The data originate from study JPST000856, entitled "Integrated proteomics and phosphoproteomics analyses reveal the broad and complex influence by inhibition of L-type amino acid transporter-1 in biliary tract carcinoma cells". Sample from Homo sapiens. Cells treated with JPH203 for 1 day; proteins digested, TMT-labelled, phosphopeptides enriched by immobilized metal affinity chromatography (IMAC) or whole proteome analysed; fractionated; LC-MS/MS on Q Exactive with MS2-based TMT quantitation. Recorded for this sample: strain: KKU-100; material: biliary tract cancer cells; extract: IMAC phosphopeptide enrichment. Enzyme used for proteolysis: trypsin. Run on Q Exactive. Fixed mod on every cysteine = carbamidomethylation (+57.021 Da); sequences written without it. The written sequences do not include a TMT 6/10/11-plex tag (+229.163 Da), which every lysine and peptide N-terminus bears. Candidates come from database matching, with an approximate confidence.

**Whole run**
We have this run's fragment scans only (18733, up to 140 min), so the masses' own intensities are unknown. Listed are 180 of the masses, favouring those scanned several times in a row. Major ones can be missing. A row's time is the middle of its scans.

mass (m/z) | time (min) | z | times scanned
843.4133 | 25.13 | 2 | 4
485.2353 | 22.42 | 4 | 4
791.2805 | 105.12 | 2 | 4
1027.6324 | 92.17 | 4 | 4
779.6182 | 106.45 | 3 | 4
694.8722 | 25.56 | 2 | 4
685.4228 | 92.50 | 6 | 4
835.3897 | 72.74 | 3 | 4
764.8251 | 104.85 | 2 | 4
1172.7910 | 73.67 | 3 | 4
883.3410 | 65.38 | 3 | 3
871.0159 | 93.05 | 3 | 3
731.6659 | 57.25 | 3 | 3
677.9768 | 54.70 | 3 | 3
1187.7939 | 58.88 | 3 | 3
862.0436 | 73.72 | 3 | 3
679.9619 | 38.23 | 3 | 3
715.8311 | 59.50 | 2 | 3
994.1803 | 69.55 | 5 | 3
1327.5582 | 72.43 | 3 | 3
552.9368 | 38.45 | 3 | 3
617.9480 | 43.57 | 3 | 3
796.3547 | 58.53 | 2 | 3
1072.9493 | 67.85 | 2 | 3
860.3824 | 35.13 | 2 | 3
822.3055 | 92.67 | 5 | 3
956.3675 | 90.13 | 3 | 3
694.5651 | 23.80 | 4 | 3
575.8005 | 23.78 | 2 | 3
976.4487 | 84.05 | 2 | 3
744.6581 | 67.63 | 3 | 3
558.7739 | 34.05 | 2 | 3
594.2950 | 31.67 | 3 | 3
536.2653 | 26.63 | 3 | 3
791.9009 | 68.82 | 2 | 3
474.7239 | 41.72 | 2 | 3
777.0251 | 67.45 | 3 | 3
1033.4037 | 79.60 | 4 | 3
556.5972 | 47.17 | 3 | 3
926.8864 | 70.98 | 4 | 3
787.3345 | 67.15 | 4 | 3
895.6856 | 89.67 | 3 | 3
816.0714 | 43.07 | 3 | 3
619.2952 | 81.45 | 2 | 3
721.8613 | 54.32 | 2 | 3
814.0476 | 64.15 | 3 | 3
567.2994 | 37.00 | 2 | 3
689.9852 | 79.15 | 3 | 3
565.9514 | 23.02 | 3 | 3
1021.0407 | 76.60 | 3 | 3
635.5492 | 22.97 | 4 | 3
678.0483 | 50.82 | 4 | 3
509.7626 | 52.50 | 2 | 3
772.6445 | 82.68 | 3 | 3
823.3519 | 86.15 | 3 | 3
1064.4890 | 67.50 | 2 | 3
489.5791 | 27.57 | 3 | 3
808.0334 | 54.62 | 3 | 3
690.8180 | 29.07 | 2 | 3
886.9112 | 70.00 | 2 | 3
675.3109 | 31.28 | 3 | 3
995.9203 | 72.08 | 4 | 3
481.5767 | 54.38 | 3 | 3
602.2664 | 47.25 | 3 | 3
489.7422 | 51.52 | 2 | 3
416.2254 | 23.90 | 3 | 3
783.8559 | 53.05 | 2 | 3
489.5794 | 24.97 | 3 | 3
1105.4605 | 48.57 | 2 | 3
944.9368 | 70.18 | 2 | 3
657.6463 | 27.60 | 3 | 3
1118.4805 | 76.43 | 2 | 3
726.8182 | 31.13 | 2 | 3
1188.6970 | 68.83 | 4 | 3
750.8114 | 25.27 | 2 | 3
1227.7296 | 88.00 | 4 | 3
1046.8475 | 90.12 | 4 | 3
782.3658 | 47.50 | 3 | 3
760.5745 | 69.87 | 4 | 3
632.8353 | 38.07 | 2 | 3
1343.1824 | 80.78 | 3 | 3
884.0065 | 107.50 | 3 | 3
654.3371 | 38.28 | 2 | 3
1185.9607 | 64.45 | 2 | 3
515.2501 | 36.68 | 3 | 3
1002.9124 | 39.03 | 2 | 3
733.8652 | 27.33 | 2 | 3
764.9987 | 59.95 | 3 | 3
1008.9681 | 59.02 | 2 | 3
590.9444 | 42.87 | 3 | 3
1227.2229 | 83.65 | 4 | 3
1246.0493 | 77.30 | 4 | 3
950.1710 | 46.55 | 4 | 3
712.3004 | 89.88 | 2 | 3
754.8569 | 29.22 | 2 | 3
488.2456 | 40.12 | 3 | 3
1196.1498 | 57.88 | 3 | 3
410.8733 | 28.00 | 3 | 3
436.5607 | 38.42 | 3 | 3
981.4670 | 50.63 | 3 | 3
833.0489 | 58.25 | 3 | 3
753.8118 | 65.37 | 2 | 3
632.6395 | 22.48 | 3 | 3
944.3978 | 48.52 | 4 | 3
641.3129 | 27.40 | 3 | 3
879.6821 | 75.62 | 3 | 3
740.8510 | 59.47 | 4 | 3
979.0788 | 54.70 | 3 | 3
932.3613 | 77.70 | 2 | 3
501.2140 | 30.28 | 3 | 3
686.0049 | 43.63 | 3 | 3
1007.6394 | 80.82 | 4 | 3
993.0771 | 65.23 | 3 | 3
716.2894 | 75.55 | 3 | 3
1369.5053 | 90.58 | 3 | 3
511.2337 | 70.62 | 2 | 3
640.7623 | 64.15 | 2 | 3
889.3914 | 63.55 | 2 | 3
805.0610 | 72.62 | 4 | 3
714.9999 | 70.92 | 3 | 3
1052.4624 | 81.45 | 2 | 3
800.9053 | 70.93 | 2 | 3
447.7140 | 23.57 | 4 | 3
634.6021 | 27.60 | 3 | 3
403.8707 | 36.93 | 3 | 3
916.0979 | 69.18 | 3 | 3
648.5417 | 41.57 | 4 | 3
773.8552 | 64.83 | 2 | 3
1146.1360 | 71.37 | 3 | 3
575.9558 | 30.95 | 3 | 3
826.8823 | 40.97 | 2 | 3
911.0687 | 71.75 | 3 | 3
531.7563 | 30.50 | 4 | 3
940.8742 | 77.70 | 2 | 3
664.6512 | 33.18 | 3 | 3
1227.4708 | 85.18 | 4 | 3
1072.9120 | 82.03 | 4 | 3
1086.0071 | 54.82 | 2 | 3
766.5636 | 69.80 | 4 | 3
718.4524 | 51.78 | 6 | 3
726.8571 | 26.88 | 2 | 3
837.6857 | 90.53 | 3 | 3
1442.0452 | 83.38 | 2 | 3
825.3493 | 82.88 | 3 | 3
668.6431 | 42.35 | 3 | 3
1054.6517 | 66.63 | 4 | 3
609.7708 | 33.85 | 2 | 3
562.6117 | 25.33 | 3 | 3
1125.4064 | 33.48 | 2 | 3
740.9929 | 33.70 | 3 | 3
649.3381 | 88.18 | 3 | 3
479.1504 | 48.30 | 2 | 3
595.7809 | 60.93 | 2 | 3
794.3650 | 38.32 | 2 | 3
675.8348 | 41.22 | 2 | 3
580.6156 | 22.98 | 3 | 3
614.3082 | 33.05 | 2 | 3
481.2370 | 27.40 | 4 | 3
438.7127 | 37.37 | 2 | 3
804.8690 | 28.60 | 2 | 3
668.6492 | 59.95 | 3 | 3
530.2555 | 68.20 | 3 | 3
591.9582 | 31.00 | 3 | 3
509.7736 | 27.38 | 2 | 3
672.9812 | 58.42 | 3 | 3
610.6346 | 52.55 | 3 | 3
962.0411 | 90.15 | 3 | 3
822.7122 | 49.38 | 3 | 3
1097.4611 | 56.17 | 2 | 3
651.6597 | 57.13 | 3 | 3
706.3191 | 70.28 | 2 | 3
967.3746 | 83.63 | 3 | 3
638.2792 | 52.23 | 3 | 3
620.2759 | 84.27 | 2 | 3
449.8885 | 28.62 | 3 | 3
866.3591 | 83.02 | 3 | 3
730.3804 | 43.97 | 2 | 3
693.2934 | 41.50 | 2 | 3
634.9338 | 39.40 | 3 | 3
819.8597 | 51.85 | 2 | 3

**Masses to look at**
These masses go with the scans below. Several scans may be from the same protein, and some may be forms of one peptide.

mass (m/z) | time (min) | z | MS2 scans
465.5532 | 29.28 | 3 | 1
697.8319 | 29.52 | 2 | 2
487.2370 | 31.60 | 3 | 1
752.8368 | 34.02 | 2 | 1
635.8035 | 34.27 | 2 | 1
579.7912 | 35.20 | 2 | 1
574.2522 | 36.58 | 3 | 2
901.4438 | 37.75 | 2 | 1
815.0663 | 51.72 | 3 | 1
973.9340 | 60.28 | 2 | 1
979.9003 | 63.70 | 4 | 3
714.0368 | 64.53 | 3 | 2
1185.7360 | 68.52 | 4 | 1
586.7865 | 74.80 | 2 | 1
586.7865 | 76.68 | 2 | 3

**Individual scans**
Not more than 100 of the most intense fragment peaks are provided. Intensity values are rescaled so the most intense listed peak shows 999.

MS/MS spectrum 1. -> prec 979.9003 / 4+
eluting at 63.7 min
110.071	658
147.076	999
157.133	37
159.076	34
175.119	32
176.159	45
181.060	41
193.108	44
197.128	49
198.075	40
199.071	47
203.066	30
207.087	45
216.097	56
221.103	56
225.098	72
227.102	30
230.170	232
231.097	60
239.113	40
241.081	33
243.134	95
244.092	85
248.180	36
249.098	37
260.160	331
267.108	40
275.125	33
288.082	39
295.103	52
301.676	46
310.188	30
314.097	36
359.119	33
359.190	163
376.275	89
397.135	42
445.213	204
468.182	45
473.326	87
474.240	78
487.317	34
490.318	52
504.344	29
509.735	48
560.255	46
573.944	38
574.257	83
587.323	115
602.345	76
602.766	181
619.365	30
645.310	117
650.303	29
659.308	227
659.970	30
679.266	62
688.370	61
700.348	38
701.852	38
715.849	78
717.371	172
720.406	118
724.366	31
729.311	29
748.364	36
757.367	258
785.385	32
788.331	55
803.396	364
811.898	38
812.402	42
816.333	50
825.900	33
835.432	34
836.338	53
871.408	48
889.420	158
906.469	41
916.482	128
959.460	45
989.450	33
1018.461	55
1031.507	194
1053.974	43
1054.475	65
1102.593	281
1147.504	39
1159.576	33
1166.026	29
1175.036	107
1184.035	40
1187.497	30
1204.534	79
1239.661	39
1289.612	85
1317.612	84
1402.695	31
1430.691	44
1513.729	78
ID: TRDDGDEEGLLT[Phospho]HSEEELEHS[Phospho]QDTDADDGALQ [low] / TRDDGDEEGLLT[Phospho]HSEEELEHSQDT[Phospho]DADDGALQ [very low] / TRDDGDEEGLLT[Phospho]HS[Phospho]EEELEHSQDTDADDGALQ [very low]
The peaks do not settle the modification site.
From: RNA-binding protein Raly (RALY, Q9UKM9)
Fragment assignments under the best match: 110.071 = immonium H | 147.076 = y1 | 207.087 = internal-HS-H2O | 216.097 = internal-QD-CO | 225.098 = internal-HS | 230.170 = cleaved tag | 239.113 = internal-EH-CO | 243.134 = y2-NH3 | 244.092 = internal-QD | 249.098 = internal-EH-H2O | 260.160 = y2 | 267.108 = internal-EH | 288.082 = internal-DDG | 295.103 = internal-LT[Phospho] | 301.676 = b3^2 | 359.119 = internal-ADDG | 359.190 = b4^2 | 445.213 = b6^2 | 487.317 = b2 | 509.735 = b7^2 | 574.257 = b8^2 | 602.345 = b3 | 602.766 = b9^2 | 650.303 = b10-H2O^2 | 659.308 = b10^2 | 700.348 = b4-NH3 | 715.849 = b11^2 | 717.371 = b4 | 757.367 = b5-NH3 | 825.900 = b13-H3PO4^2 | 871.408 = b6-H2O | 889.420 = b6 | 1018.461 = b7 | 1147.504 = b8 | 1184.035 = b19-H3PO4^2 | 1187.497 = b9-NH3 | 1204.534 = b9 | 1289.612 = a10 | 1317.612 = b10 | 1402.695 = a11 | 1430.691 = b11 | 1513.729 = b12-H3PO4

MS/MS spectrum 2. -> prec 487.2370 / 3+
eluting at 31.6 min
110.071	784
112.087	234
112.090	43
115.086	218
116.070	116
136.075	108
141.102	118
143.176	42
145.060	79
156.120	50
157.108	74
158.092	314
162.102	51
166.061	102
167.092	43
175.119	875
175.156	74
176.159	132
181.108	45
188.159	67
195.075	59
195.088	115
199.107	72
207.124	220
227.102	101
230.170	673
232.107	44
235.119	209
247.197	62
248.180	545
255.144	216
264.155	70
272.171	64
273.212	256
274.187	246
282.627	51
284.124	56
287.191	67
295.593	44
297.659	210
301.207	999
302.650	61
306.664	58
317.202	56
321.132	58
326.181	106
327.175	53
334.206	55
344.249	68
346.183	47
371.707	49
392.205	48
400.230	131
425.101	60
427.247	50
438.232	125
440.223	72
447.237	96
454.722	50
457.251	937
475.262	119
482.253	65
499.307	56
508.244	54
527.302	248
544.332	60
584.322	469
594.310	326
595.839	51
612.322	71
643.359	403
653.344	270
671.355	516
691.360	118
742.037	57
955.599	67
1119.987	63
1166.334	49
ID: APEGSPHGGS[Phospho]VR [very high]
From: Zinc finger protein 618 (ZNF618, Q5T7W0)
Fragment assignments: 110.071 = immonium H | 112.087 = immonium R-NH3 | 145.060 = internal-GS | 157.108 = y1-H2O | 158.092 = y1-NH3 | 167.092 = internal-HG-CO | 175.119 = y1 | 195.088 = internal-HG | 199.107 = internal-PE-CO | 207.124 = internal-PH-CO | 227.102 = internal-PE | 230.170 = cleaved tag | 235.119 = internal-PH | 273.212 = a1 | 274.187 = y2 | 284.124 = internal-PEG | 297.659 = y6-H3PO4^2 | 301.207 = b1 | 346.183 = y7-H3PO4^2 | 400.230 = y4-H3PO4 | 457.251 = y5-H3PO4 | 499.307 = a3 | 527.302 = b3 | 584.322 = b4 | 594.310 = y6-H3PO4 | 643.359 = a5 | 653.344 = b5-H2O | 671.355 = b5 | 691.360 = y7-H3PO4

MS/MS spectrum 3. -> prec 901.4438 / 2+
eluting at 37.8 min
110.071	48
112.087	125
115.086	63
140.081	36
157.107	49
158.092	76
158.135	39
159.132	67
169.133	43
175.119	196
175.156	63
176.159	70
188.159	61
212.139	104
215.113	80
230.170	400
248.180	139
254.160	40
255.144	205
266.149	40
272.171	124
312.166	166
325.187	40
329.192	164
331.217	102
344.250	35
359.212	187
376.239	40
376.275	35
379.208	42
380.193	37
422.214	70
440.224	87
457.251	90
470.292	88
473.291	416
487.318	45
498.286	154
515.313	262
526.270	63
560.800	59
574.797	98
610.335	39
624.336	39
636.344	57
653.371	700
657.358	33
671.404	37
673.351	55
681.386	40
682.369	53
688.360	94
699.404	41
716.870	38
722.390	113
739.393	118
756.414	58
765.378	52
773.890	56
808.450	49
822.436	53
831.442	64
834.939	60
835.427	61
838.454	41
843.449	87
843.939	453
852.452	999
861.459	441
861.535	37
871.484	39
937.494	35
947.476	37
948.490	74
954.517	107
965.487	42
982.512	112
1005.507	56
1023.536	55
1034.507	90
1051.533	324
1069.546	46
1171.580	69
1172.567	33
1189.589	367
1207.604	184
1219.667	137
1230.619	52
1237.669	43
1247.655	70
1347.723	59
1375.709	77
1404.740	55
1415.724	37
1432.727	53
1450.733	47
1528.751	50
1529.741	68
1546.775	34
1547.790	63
ID: ERPSGPES[Phospho]PVQGPR [very high]
From: Histone-lysine N-methyltransferase 2B (KMT2B, Q9UMN6)
Fragment assignments: 112.087 = immonium R-NH3 | 157.107 = y1-H2O | 158.092 = y1-NH3 | 175.119 = y1 | 230.170 = cleaved tag | 254.160 = y2-H2O | 255.144 = y2-NH3 | 272.171 = y2 | 312.166 = y3-NH3 | 325.187 = internal-PVQ | 329.192 = y3 | 331.217 = a1 | 359.212 = b1 | 440.224 = y4-NH3 | 457.251 = y4 | 487.318 = a2 | 498.286 = b2-NH3 | 515.313 = b2 | 526.270 = b8-H3PO4^2 | 574.797 = b9-H3PO4^2 | 624.336 = b10-H3PO4^2 | 636.344 = y6-NH3 | 653.371 = y6 | 671.404 = a4 | 673.351 = y13-H3PO4^2 | 681.386 = b4-H2O | 682.369 = b4-NH3 | 688.360 = b11-H3PO4^2 | 699.404 = b4 | 716.870 = b12-H3PO4^2 | 722.390 = y7-H3PO4 | 739.393 = b5-NH3 | 756.414 = b5 | 852.452 = precursor-H3PO4^2 | 948.490 = y9-H3PO4 | 954.517 = a7 | 965.487 = b7-NH3 | 982.512 = b7 | 1005.507 = y10-H3PO4 | 1051.533 = b8-H3PO4 | 1189.589 = y12-H3PO4 | 1247.655 = b10-H3PO4 | 1375.709 = b11-H3PO4 | 1432.727 = b12-H3PO4

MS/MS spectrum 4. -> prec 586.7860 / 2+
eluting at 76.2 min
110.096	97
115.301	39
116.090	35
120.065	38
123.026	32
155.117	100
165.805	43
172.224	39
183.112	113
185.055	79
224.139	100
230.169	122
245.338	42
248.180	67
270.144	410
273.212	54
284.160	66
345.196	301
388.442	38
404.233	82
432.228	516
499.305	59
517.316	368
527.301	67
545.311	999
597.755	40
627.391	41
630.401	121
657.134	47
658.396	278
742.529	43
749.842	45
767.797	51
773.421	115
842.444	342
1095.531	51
ID: DSLIDS[Phospho]LT [very high]
From: Eukaryotic translation initiation factor 6 (EIF6, P56537)
Fragment assignments: 120.065 = y1 | 230.169 = cleaved tag | 345.196 = b1 | 404.233 = a2 | 432.228 = b2 | 517.316 = a3 | 527.301 = b3-H2O | 545.311 = b3 | 630.401 = a4 | 658.396 = b4 | 773.421 = b5 | 842.444 = b6-H3PO4

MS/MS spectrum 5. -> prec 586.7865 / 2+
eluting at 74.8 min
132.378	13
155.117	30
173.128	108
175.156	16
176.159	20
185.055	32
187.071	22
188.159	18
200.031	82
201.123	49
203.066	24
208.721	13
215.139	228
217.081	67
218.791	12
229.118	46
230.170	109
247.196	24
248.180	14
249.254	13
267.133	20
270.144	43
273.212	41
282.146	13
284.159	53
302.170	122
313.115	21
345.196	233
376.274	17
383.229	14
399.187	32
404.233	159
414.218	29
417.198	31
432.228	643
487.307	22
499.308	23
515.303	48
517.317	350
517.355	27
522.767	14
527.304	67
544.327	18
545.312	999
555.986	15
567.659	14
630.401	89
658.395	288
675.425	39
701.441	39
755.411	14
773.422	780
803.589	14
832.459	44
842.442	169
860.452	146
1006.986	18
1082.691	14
Same precursor as scan 4. A modification may sit on another residue here, which would move the fragments between the two sites. The peaks in common include that scan's b1, b2, b3, b4 and b5.
ID: DSLIDSLT[Phospho] [very high]
From: Eukaryotic translation initiation factor 6 (EIF6, P56537)
Fragment assignments: 173.128 = internal-SL-CO | 185.055 = internal-DS-H2O | 200.031 = y1 | 201.123 = internal-SL | 203.066 = internal-DS | 215.139 = y2-H3PO4 | 229.118 = internal-ID | 230.170 = cleaved tag | 302.170 = y3-H3PO4 | 313.115 = y2 | 345.196 = b1 | 404.233 = a2 | 414.218 = b2-H2O | 417.198 = y4-H3PO4 | 432.228 = b2 | 517.317 = a3 | 527.304 = b3-H2O | 545.312 = b3 | 630.401 = a4 | 658.395 = b4 | 755.411 = b5-H2O | 773.422 = b5 | 832.459 = a6 | 842.442 = b6-H2O | 860.452 = b6

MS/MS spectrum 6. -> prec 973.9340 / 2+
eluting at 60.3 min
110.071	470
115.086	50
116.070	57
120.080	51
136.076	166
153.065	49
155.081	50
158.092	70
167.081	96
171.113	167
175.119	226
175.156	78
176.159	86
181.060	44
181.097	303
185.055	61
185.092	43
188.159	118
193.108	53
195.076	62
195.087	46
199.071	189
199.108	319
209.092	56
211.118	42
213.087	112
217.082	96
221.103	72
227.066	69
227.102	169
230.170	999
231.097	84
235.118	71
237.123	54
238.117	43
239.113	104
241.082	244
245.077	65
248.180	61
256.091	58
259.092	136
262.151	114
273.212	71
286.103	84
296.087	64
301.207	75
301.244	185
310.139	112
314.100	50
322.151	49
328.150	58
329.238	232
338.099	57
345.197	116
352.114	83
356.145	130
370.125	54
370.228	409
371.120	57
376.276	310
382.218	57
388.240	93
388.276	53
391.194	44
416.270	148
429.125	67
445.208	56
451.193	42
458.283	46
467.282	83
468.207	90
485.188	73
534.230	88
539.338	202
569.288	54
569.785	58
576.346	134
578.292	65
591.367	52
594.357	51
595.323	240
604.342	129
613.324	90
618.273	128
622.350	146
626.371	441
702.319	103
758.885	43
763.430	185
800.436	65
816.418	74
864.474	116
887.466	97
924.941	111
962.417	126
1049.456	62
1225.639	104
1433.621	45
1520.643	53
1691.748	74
ID: VSPASESPFS[Phospho]EEESR [high]
From: Syntabulin (SYBU, Q9NX95)
Fragment assignments: 120.080 = immonium F | 158.092 = y1-NH3 | 175.119 = y1 | 230.170 = cleaved tag | 262.151 = y2 | 301.244 = a1 | 329.238 = b1 | 388.276 = a2 | 391.194 = y3 | 416.270 = b2 | 800.436 = b6 | 887.466 = b7 | 924.941 = precursor-H3PO4^2 | 962.417 = y8-H3PO4 | 1049.456 = y9-H3PO4 | 1433.621 = y13-H3PO4 | 1520.643 = y14-H3PO4

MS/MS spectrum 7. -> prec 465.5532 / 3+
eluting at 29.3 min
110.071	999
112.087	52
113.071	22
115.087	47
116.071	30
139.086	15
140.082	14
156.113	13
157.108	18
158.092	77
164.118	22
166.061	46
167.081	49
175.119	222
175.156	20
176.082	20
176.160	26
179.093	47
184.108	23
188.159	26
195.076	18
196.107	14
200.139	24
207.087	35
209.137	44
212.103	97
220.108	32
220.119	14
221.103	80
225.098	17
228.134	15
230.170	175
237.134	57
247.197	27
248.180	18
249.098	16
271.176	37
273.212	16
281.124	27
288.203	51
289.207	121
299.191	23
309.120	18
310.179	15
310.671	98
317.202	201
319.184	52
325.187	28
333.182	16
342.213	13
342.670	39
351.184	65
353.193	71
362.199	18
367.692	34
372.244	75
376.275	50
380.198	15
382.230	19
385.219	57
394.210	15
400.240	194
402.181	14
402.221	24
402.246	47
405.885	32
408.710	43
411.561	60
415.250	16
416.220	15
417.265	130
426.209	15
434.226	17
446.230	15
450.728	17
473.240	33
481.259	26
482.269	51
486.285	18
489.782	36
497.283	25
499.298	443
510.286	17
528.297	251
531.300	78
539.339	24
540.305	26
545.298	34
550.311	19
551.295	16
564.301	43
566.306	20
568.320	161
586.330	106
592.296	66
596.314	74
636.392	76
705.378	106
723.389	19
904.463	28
ID: SM[Oxidation]QHS[Phospho]PNLR [very high]
From: Nebulette (NEBL, O76041)
Fragment assignments: 110.071 = immonium H | 112.087 = immonium R-NH3 | 157.108 = y1-H2O | 158.092 = y1-NH3 | 175.119 = y1 | 184.108 = internal-PN-CO | 200.139 = internal-NL-CO | 212.103 = internal-PN | 228.134 = internal-NL | 230.170 = cleaved tag | 271.176 = y2-NH3 | 288.203 = y2 | 289.207 = a1 | 317.202 = b1 | 325.187 = internal-PNL | 353.193 = y6-H3PO4^2 | 385.219 = y3-NH3 | 400.240 = b2-CH4SO | 402.181 = y6^2 | 402.246 = y3 | 446.230 = b2-H2O | 482.269 = y4-NH3 | 499.298 = y4 | 528.297 = b3-CH4SO | 564.301 = a3 | 568.320 = y5-H3PO4 | 592.296 = b3 | 705.378 = y6-H3PO4

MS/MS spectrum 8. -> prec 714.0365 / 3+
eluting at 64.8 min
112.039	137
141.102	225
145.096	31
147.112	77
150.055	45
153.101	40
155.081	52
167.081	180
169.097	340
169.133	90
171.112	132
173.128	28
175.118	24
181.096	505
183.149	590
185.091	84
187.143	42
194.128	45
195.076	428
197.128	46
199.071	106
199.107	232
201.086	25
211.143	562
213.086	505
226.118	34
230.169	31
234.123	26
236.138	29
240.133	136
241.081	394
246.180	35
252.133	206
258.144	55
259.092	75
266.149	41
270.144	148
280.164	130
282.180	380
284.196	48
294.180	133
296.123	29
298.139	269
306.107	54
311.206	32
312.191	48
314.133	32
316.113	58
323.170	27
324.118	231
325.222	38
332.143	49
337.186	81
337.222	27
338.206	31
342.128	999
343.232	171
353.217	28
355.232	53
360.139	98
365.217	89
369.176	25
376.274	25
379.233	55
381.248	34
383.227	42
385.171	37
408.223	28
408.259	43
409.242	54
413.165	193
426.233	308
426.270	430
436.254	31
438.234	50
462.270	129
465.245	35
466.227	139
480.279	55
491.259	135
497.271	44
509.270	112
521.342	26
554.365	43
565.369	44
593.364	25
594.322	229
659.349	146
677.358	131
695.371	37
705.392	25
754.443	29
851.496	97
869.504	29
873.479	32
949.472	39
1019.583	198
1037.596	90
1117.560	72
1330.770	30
ID: unknown

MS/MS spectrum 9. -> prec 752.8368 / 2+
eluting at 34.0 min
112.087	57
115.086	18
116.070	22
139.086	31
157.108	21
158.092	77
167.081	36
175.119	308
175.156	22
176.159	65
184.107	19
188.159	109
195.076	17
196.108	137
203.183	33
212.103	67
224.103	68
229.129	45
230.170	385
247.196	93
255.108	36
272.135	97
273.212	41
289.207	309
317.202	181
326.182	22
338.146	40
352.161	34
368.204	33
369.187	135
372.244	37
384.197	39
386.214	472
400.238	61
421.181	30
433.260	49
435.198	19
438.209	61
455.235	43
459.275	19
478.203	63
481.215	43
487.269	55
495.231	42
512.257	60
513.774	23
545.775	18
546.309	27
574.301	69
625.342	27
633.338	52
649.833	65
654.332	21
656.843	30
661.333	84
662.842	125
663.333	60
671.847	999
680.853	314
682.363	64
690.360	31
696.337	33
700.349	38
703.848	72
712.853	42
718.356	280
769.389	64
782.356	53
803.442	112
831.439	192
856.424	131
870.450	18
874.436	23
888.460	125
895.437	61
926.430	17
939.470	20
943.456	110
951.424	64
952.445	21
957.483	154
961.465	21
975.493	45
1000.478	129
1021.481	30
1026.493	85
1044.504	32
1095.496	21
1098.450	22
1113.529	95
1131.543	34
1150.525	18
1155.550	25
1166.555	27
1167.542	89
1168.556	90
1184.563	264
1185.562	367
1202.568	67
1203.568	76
ID: SM[Oxidation]SSSGLGS[Phospho]PNR [very high]
From: CCR4-NOT transcription complex subunit 2 (CNOT2, Q9NZN8)
Fragment assignments: 112.087 = immonium R-NH3 | 157.108 = y1-H2O | 158.092 = y1-NH3 | 175.119 = y1 | 230.170 = cleaved tag | 272.135 = y2-NH3 | 289.207 = a1 | 317.202 = b1 | 368.204 = y3-H2O | 369.187 = y3-NH3 | 386.214 = y3 | 400.238 = b2-CH4SO | 455.235 = y4-H3PO4 | 487.269 = b3-CH4SO | 512.257 = y5-H3PO4 | 574.301 = b4-CH4SO | 625.342 = y6-H3PO4 | 661.333 = b5-CH4SO | 682.363 = y7-H3PO4 | 703.848 = precursor-H3PO4^2 | 718.356 = b6-CH4SO | 769.389 = y8-H3PO4 | 782.356 = b6 | 831.439 = b7-CH4SO | 856.424 = y9-H3PO4 | 888.460 = b8-CH4SO | 895.437 = b7 | 943.456 = y10-H3PO4 | 1021.481 = b9-H3PO4

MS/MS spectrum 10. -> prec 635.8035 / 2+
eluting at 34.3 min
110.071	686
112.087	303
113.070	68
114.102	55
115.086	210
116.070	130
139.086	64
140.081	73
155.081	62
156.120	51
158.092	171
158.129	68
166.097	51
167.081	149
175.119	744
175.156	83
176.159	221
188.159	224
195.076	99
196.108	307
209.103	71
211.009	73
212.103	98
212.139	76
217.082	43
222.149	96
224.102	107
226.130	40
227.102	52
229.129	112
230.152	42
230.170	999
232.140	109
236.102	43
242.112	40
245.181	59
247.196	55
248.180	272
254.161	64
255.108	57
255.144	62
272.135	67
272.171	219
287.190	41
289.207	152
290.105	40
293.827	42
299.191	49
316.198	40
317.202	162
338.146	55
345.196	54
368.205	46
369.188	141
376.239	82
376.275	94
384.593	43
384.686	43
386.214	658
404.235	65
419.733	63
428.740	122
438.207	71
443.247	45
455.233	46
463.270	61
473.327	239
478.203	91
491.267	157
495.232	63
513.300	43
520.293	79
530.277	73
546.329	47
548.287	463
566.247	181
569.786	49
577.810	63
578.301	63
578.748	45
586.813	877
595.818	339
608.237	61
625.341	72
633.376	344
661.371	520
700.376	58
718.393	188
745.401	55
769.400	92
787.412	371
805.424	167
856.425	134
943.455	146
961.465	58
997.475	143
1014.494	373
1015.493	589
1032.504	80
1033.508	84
Compared with scan 9, this peptide measures about 234.07 Da lighter. Recurring here: that scan's b1, y1 and y3. Shifted by that mass: that scan's b6 to 548.287 (b4 here), b7 to 661.371 (b5 here).
ID: SSSGLGS[Phospho]PNR [very high]
From: CCR4-NOT transcription complex subunit 2 (CNOT2, Q9NZN8)
Fragment assignments: 112.087 = immonium R-NH3 | 158.092 = y1-NH3 | 175.119 = y1 | 230.170 = cleaved tag | 272.135 = y2-NH3 | 289.207 = a1 | 317.202 = b1 | 368.205 = y3-H2O | 369.188 = y3-NH3 | 376.239 = a2 | 386.214 = y3 | 404.235 = b2 | 455.233 = y4-H3PO4 | 463.270 = a3 | 491.267 = b3 | 520.293 = a4 | 530.277 = b4-H2O | 548.287 = b4 | 586.813 = precursor-H3PO4^2 | 625.341 = y6-H3PO4 | 633.376 = a5 | 661.371 = b5 | 700.376 = b6-H2O | 718.393 = b6 | 769.400 = y8-H3PO4 | 787.412 = b7-H3PO4 | 856.425 = y9-H3PO4

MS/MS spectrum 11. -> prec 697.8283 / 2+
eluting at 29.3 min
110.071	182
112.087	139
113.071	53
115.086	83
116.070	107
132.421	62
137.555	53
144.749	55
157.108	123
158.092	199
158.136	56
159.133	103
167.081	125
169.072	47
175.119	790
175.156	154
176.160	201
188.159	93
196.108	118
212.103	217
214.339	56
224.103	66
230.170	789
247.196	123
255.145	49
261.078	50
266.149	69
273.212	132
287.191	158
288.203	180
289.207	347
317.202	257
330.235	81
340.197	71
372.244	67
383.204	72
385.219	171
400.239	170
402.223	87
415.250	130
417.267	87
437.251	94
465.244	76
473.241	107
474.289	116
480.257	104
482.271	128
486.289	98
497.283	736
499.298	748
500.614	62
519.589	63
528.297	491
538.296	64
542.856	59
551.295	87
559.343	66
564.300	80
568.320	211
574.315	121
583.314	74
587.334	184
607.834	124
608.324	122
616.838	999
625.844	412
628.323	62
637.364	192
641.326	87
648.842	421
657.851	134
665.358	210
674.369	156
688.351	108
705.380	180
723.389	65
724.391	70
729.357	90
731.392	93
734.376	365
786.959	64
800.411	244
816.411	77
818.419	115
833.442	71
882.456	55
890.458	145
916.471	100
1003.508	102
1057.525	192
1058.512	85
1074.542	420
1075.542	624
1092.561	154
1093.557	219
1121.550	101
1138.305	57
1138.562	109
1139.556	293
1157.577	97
Same neutral mass as scan 7, in a different charge state and at about the same time. Shared peaks include that scan's b1, y1, y2 and y4.
ID: SM[Oxidation]QHS[Phospho]PNLR [very high]
From: Nebulette (NEBL, O76041)
Fragment assignments: 110.071 = immonium H | 112.087 = immonium R-NH3 | 157.108 = y1-H2O | 158.092 = y1-NH3 | 175.119 = y1 | 230.170 = cleaved tag | 288.203 = y2 | 289.207 = a1 | 317.202 = b1 | 385.219 = y3-NH3 | 400.239 = b2-CH4SO | 482.271 = y4-NH3 | 499.298 = y4 | 528.297 = b3-CH4SO | 564.300 = a3 | 568.320 = y5-H3PO4 | 648.842 = precursor-H3PO4^2 | 665.358 = b4-CH4SO | 705.380 = y6-H3PO4 | 729.357 = b4 | 833.442 = y7-H3PO4

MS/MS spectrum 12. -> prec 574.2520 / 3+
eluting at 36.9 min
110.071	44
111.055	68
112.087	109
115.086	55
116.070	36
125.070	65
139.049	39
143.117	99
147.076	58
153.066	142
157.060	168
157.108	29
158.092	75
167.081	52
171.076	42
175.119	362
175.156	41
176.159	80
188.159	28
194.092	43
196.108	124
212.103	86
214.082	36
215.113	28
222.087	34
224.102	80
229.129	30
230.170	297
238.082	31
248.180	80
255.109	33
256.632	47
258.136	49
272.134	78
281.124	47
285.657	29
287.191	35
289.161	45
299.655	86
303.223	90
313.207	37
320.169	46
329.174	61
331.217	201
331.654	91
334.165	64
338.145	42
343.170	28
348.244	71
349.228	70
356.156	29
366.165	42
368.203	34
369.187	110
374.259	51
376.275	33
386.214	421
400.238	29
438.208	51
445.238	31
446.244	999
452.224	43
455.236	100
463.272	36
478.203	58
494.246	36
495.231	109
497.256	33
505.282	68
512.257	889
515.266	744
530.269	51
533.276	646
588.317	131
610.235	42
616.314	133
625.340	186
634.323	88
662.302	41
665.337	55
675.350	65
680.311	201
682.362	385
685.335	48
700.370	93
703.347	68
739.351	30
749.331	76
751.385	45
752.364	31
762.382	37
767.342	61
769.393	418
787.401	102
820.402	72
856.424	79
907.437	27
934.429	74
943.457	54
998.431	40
ID: TN[Deamidated]S[Phospho]M[Oxidation]SSSGLGSPNR [moderate] / TNSM[Oxidation]SSSGLGS[Phospho]PNR at M+1 [very low]
From: CCR4-NOT transcription complex subunit 2 (CNOT2, Q9NZN8), if the peptide is right
Fragment assignments under the best match: 112.087 = immonium R-NH3 | 157.108 = y1-H2O | 158.092 = y1-NH3 | 175.119 = y1 | 212.103 = internal-PN | 230.170 = cleaved tag | 256.632 = y5-H2O^2 | 272.134 = y2-NH3 | 289.161 = y2 | 303.223 = a1 | 331.217 = b1 | 356.156 = internal-GSPN | 368.203 = y3-H2O | 369.187 = y3-NH3 | 386.214 = y3 | 446.244 = b2 | 455.236 = y4-H2O | 512.257 = y5-H2O | 515.266 = b3-H3PO4 | 530.269 = y5 | 625.340 = y6-H2O | 662.302 = b4-H3PO4 | 682.362 = y7-H2O | 700.370 = y7 | 749.331 = b5-H3PO4 | 769.393 = y8-H2O | 787.401 = y8 | 856.424 = y9-H2O | 943.457 = y10-H2O

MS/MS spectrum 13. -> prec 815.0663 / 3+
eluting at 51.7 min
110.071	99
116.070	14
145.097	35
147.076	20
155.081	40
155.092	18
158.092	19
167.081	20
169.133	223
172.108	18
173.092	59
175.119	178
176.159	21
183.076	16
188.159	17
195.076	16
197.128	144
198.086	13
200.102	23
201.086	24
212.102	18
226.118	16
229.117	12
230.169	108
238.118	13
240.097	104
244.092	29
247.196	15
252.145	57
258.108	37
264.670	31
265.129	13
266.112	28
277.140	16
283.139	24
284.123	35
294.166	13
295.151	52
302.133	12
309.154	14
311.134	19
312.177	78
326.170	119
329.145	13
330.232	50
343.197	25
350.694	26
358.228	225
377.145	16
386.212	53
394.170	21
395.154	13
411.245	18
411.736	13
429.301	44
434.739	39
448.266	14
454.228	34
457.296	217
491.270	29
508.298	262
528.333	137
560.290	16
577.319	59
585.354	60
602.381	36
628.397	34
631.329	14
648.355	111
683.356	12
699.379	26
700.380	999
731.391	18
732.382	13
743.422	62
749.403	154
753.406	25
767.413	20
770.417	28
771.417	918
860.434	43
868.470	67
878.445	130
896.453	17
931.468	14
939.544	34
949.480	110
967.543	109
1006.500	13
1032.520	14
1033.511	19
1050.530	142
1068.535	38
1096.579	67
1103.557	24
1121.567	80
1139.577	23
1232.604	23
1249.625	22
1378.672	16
ID: QVAGDAPVEQATAETAS[Phospho]PVHR [very high]
From: Ras-responsive element-binding protein 1 (RREB1, Q92766)
Fragment assignments: 110.071 = immonium H | 145.097 = internal-AT-CO | 155.081 = internal-AT-H2O | 158.092 = y1-NH3 | 169.133 = internal-PV-CO | 172.108 = internal-QA-CO | 173.092 = internal-AT | 175.119 = y1 | 183.076 = internal-AE-H2O | 197.128 = internal-PV | 200.102 = internal-QA | 201.086 = internal-AE | 229.117 = internal-VE | 230.169 = cleaved tag | 240.097 = internal-EQ-H2O | 244.092 = internal-AGD | 258.108 = internal-EQ | 284.123 = internal-DAP | 294.166 = y2-H2O | 295.151 = y2-NH3 | 302.133 = internal-TAE | 312.177 = y2 | 326.170 = internal-PVE | 329.145 = y5-H2O^2 | 330.232 = a1 | 358.228 = b1 | 411.245 = y3 | 429.301 = a2 | 454.228 = internal-PVEQ | 457.296 = b2 | 491.270 = y4-NH3 | 508.298 = y4 | 528.333 = b3 | 577.319 = y5-H3PO4 | 585.354 = b4 | 648.355 = y6-H3PO4 | 683.356 = b5-NH3 | 700.380 = b5 | 743.422 = a6 | 749.403 = y7-H3PO4 | 753.406 = b6-H2O | 771.417 = b6 | 868.470 = b7 | 878.445 = y8-H3PO4 | 939.544 = a8 | 949.480 = y9-H3PO4 | 967.543 = b8 | 1050.530 = y10-H3PO4 | 1096.579 = b9 | 1121.567 = y11-H3PO4 | 1249.625 = y12-H3PO4 | 1378.672 = y13-H3PO4

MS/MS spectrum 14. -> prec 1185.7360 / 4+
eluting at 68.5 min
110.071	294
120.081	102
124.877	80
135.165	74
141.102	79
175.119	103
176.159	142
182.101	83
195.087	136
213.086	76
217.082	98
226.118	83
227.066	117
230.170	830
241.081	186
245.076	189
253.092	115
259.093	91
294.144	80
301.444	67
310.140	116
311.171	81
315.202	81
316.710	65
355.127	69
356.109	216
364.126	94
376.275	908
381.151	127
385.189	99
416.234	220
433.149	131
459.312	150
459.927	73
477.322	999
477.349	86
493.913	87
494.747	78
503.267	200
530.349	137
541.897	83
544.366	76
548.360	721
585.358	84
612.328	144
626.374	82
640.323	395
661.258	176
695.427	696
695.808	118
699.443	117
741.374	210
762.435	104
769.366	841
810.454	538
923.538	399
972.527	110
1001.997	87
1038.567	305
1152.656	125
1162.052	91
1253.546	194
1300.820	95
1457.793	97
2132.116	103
ID: GESHEPEEEHGTEES[Phospho]TGDADGAEEDASSNQS[Phospho]LDLDFATK at M+1 [very low] / GESHEPEEEHGTEESTGDADGAEEDAS[Phospho]SNQS[Phospho]LDLDFATK at M+1 [very low] / GESHEPEEEHGTEESTGDADGAEEDASS[Phospho]NQS[Phospho]LDLDFATK at M+1 [very low] / GESHEPEEEHGTEES[Phospho]TGDADGAEEDASS[Phospho]NQSLDLDFATK at M+1 [very low]
The peaks do not settle the modification site.
From: Ras-responsive element-binding protein 1 (RREB1, Q92766), if the peptide is right
Fragment assignments under the best match: 110.071 = immonium H | 120.081 = immonium F | 195.087 = internal-HG | 217.082 = internal-ES | 227.066 = internal-ED-H2O | 230.170 = cleaved tag | 241.081 = internal-EE-H2O | 245.076 = internal-ED | 259.093 = internal-EE | 376.275 = y1 | 385.189 = b5^2 | 416.234 = b2 | 459.312 = y2-H2O | 477.322 = y2 | 503.267 = b3 | 530.349 = y3-H2O | 548.360 = y3 | 612.328 = a4 | 640.323 = b4 | 695.427 = y4 | 695.808 = b10^2 | 741.374 = a5 | 769.366 = b5 | 810.454 = y5 | 923.538 = y6 | 1038.567 = y7 | 1253.546 = b9

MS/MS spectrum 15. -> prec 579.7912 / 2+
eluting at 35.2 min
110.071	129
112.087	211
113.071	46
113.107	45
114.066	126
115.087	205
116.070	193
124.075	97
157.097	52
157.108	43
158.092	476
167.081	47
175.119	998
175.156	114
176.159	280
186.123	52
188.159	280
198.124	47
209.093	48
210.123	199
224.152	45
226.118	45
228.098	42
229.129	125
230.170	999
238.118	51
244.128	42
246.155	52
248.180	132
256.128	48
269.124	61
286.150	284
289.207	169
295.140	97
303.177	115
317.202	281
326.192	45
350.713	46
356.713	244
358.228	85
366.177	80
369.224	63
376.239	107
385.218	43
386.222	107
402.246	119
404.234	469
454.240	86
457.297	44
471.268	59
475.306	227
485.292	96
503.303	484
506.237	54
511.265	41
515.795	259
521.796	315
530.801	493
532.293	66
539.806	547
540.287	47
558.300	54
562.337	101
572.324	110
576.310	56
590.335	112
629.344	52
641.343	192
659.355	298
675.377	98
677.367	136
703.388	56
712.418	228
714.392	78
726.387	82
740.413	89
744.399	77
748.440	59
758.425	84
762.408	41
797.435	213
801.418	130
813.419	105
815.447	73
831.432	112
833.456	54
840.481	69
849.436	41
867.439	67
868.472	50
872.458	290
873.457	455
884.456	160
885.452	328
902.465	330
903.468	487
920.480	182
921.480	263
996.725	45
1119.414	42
ID: SSVSS[Phospho]VGAR [high]
From: FERM domain-containing protein 8 (FRMD8, Q9BZ67) (or a close relative)
Fragment assignments: 112.087 = immonium R-NH3 | 157.108 = y1-H2O | 158.092 = y1-NH3 | 175.119 = y1 | 229.129 = y2-NH3 | 230.170 = cleaved tag | 246.155 = y2 | 286.150 = y3-NH3 | 289.207 = a1 | 303.177 = y3 | 317.202 = b1 | 376.239 = a2 | 385.218 = y4-NH3 | 386.222 = b2-H2O | 402.246 = y4 | 404.234 = b2 | 471.268 = y5-H3PO4 | 475.306 = a3 | 485.292 = b3-H2O | 503.303 = b3 | 530.801 = precursor-H3PO4^2 | 558.300 = y6-H3PO4 | 562.337 = a4 | 572.324 = b4-H2O | 590.335 = b4 | 659.355 = b5-H3PO4 | 744.399 = y8-H3PO4 | 758.425 = b6-H3PO4 | 815.447 = b7-H3PO4

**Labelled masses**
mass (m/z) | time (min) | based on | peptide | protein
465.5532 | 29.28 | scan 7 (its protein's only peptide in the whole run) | SM[Oxidation]QHS[Phospho]PNLR | NEBL (rests on one peptide)
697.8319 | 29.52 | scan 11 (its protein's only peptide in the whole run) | SM[Oxidation]QHS[Phospho]PNLR | NEBL (rests on one peptide)
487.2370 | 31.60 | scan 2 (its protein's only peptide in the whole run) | APEGSPHGGS[Phospho]VR | ZNF618 (rests on one peptide)
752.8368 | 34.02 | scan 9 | SM[Oxidation]SSSGLGS[Phospho]PNR | CNOT2
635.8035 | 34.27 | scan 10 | SSSGLGS[Phospho]PNR | CNOT2
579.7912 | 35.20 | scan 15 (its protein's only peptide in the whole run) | SSVSS[Phospho]VGAR | FRMD8 (or a close relative) (rests on one peptide)
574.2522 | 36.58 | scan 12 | TN[Deamidated]S[Phospho]M[Oxidation]SSSGLGSPNR (uncertain) | CNOT2, if the peptide is right
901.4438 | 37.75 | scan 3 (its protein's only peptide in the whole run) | ERPSGPES[Phospho]PVQGPR | KMT2B (rests on one peptide)
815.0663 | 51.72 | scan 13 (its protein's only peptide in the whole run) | QVAGDAPVEQATAETAS[Phospho]PVHR | RREB1 (rests on one peptide)
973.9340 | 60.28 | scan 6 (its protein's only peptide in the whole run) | VSPASESPFS[Phospho]EEESR | SYBU (rests on one peptide)
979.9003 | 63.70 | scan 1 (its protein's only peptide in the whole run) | TRDDGDEEGLLT[Phospho]HSEEELEHS[Phospho]QDTDADDGALQ (site uncertain) | RALY (rests on one peptide)
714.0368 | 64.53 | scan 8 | unlabelled | -
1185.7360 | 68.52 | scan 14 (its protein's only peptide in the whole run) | GESHEPEEEHGTEES[Phospho]TGDADGAEEDASSNQS[Phospho]LDLDFATK at M+1 (only a guess) | RREB1, if the peptide is right (rests on one peptide)
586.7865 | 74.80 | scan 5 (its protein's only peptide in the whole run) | DSLIDSLT[Phospho] | EIF6 (rests on one peptide)
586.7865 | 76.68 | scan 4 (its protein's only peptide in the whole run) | DSLIDS[Phospho]LT | EIF6 (rests on one peptide)

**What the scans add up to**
- Scans 9 and 10: 2 peptides of CCR4-NOT transcription complex subunit 2 (CNOT2, Q9NZN8). These scans cover residues 157-168 of its 540 residues. Scan 12 may belong here too.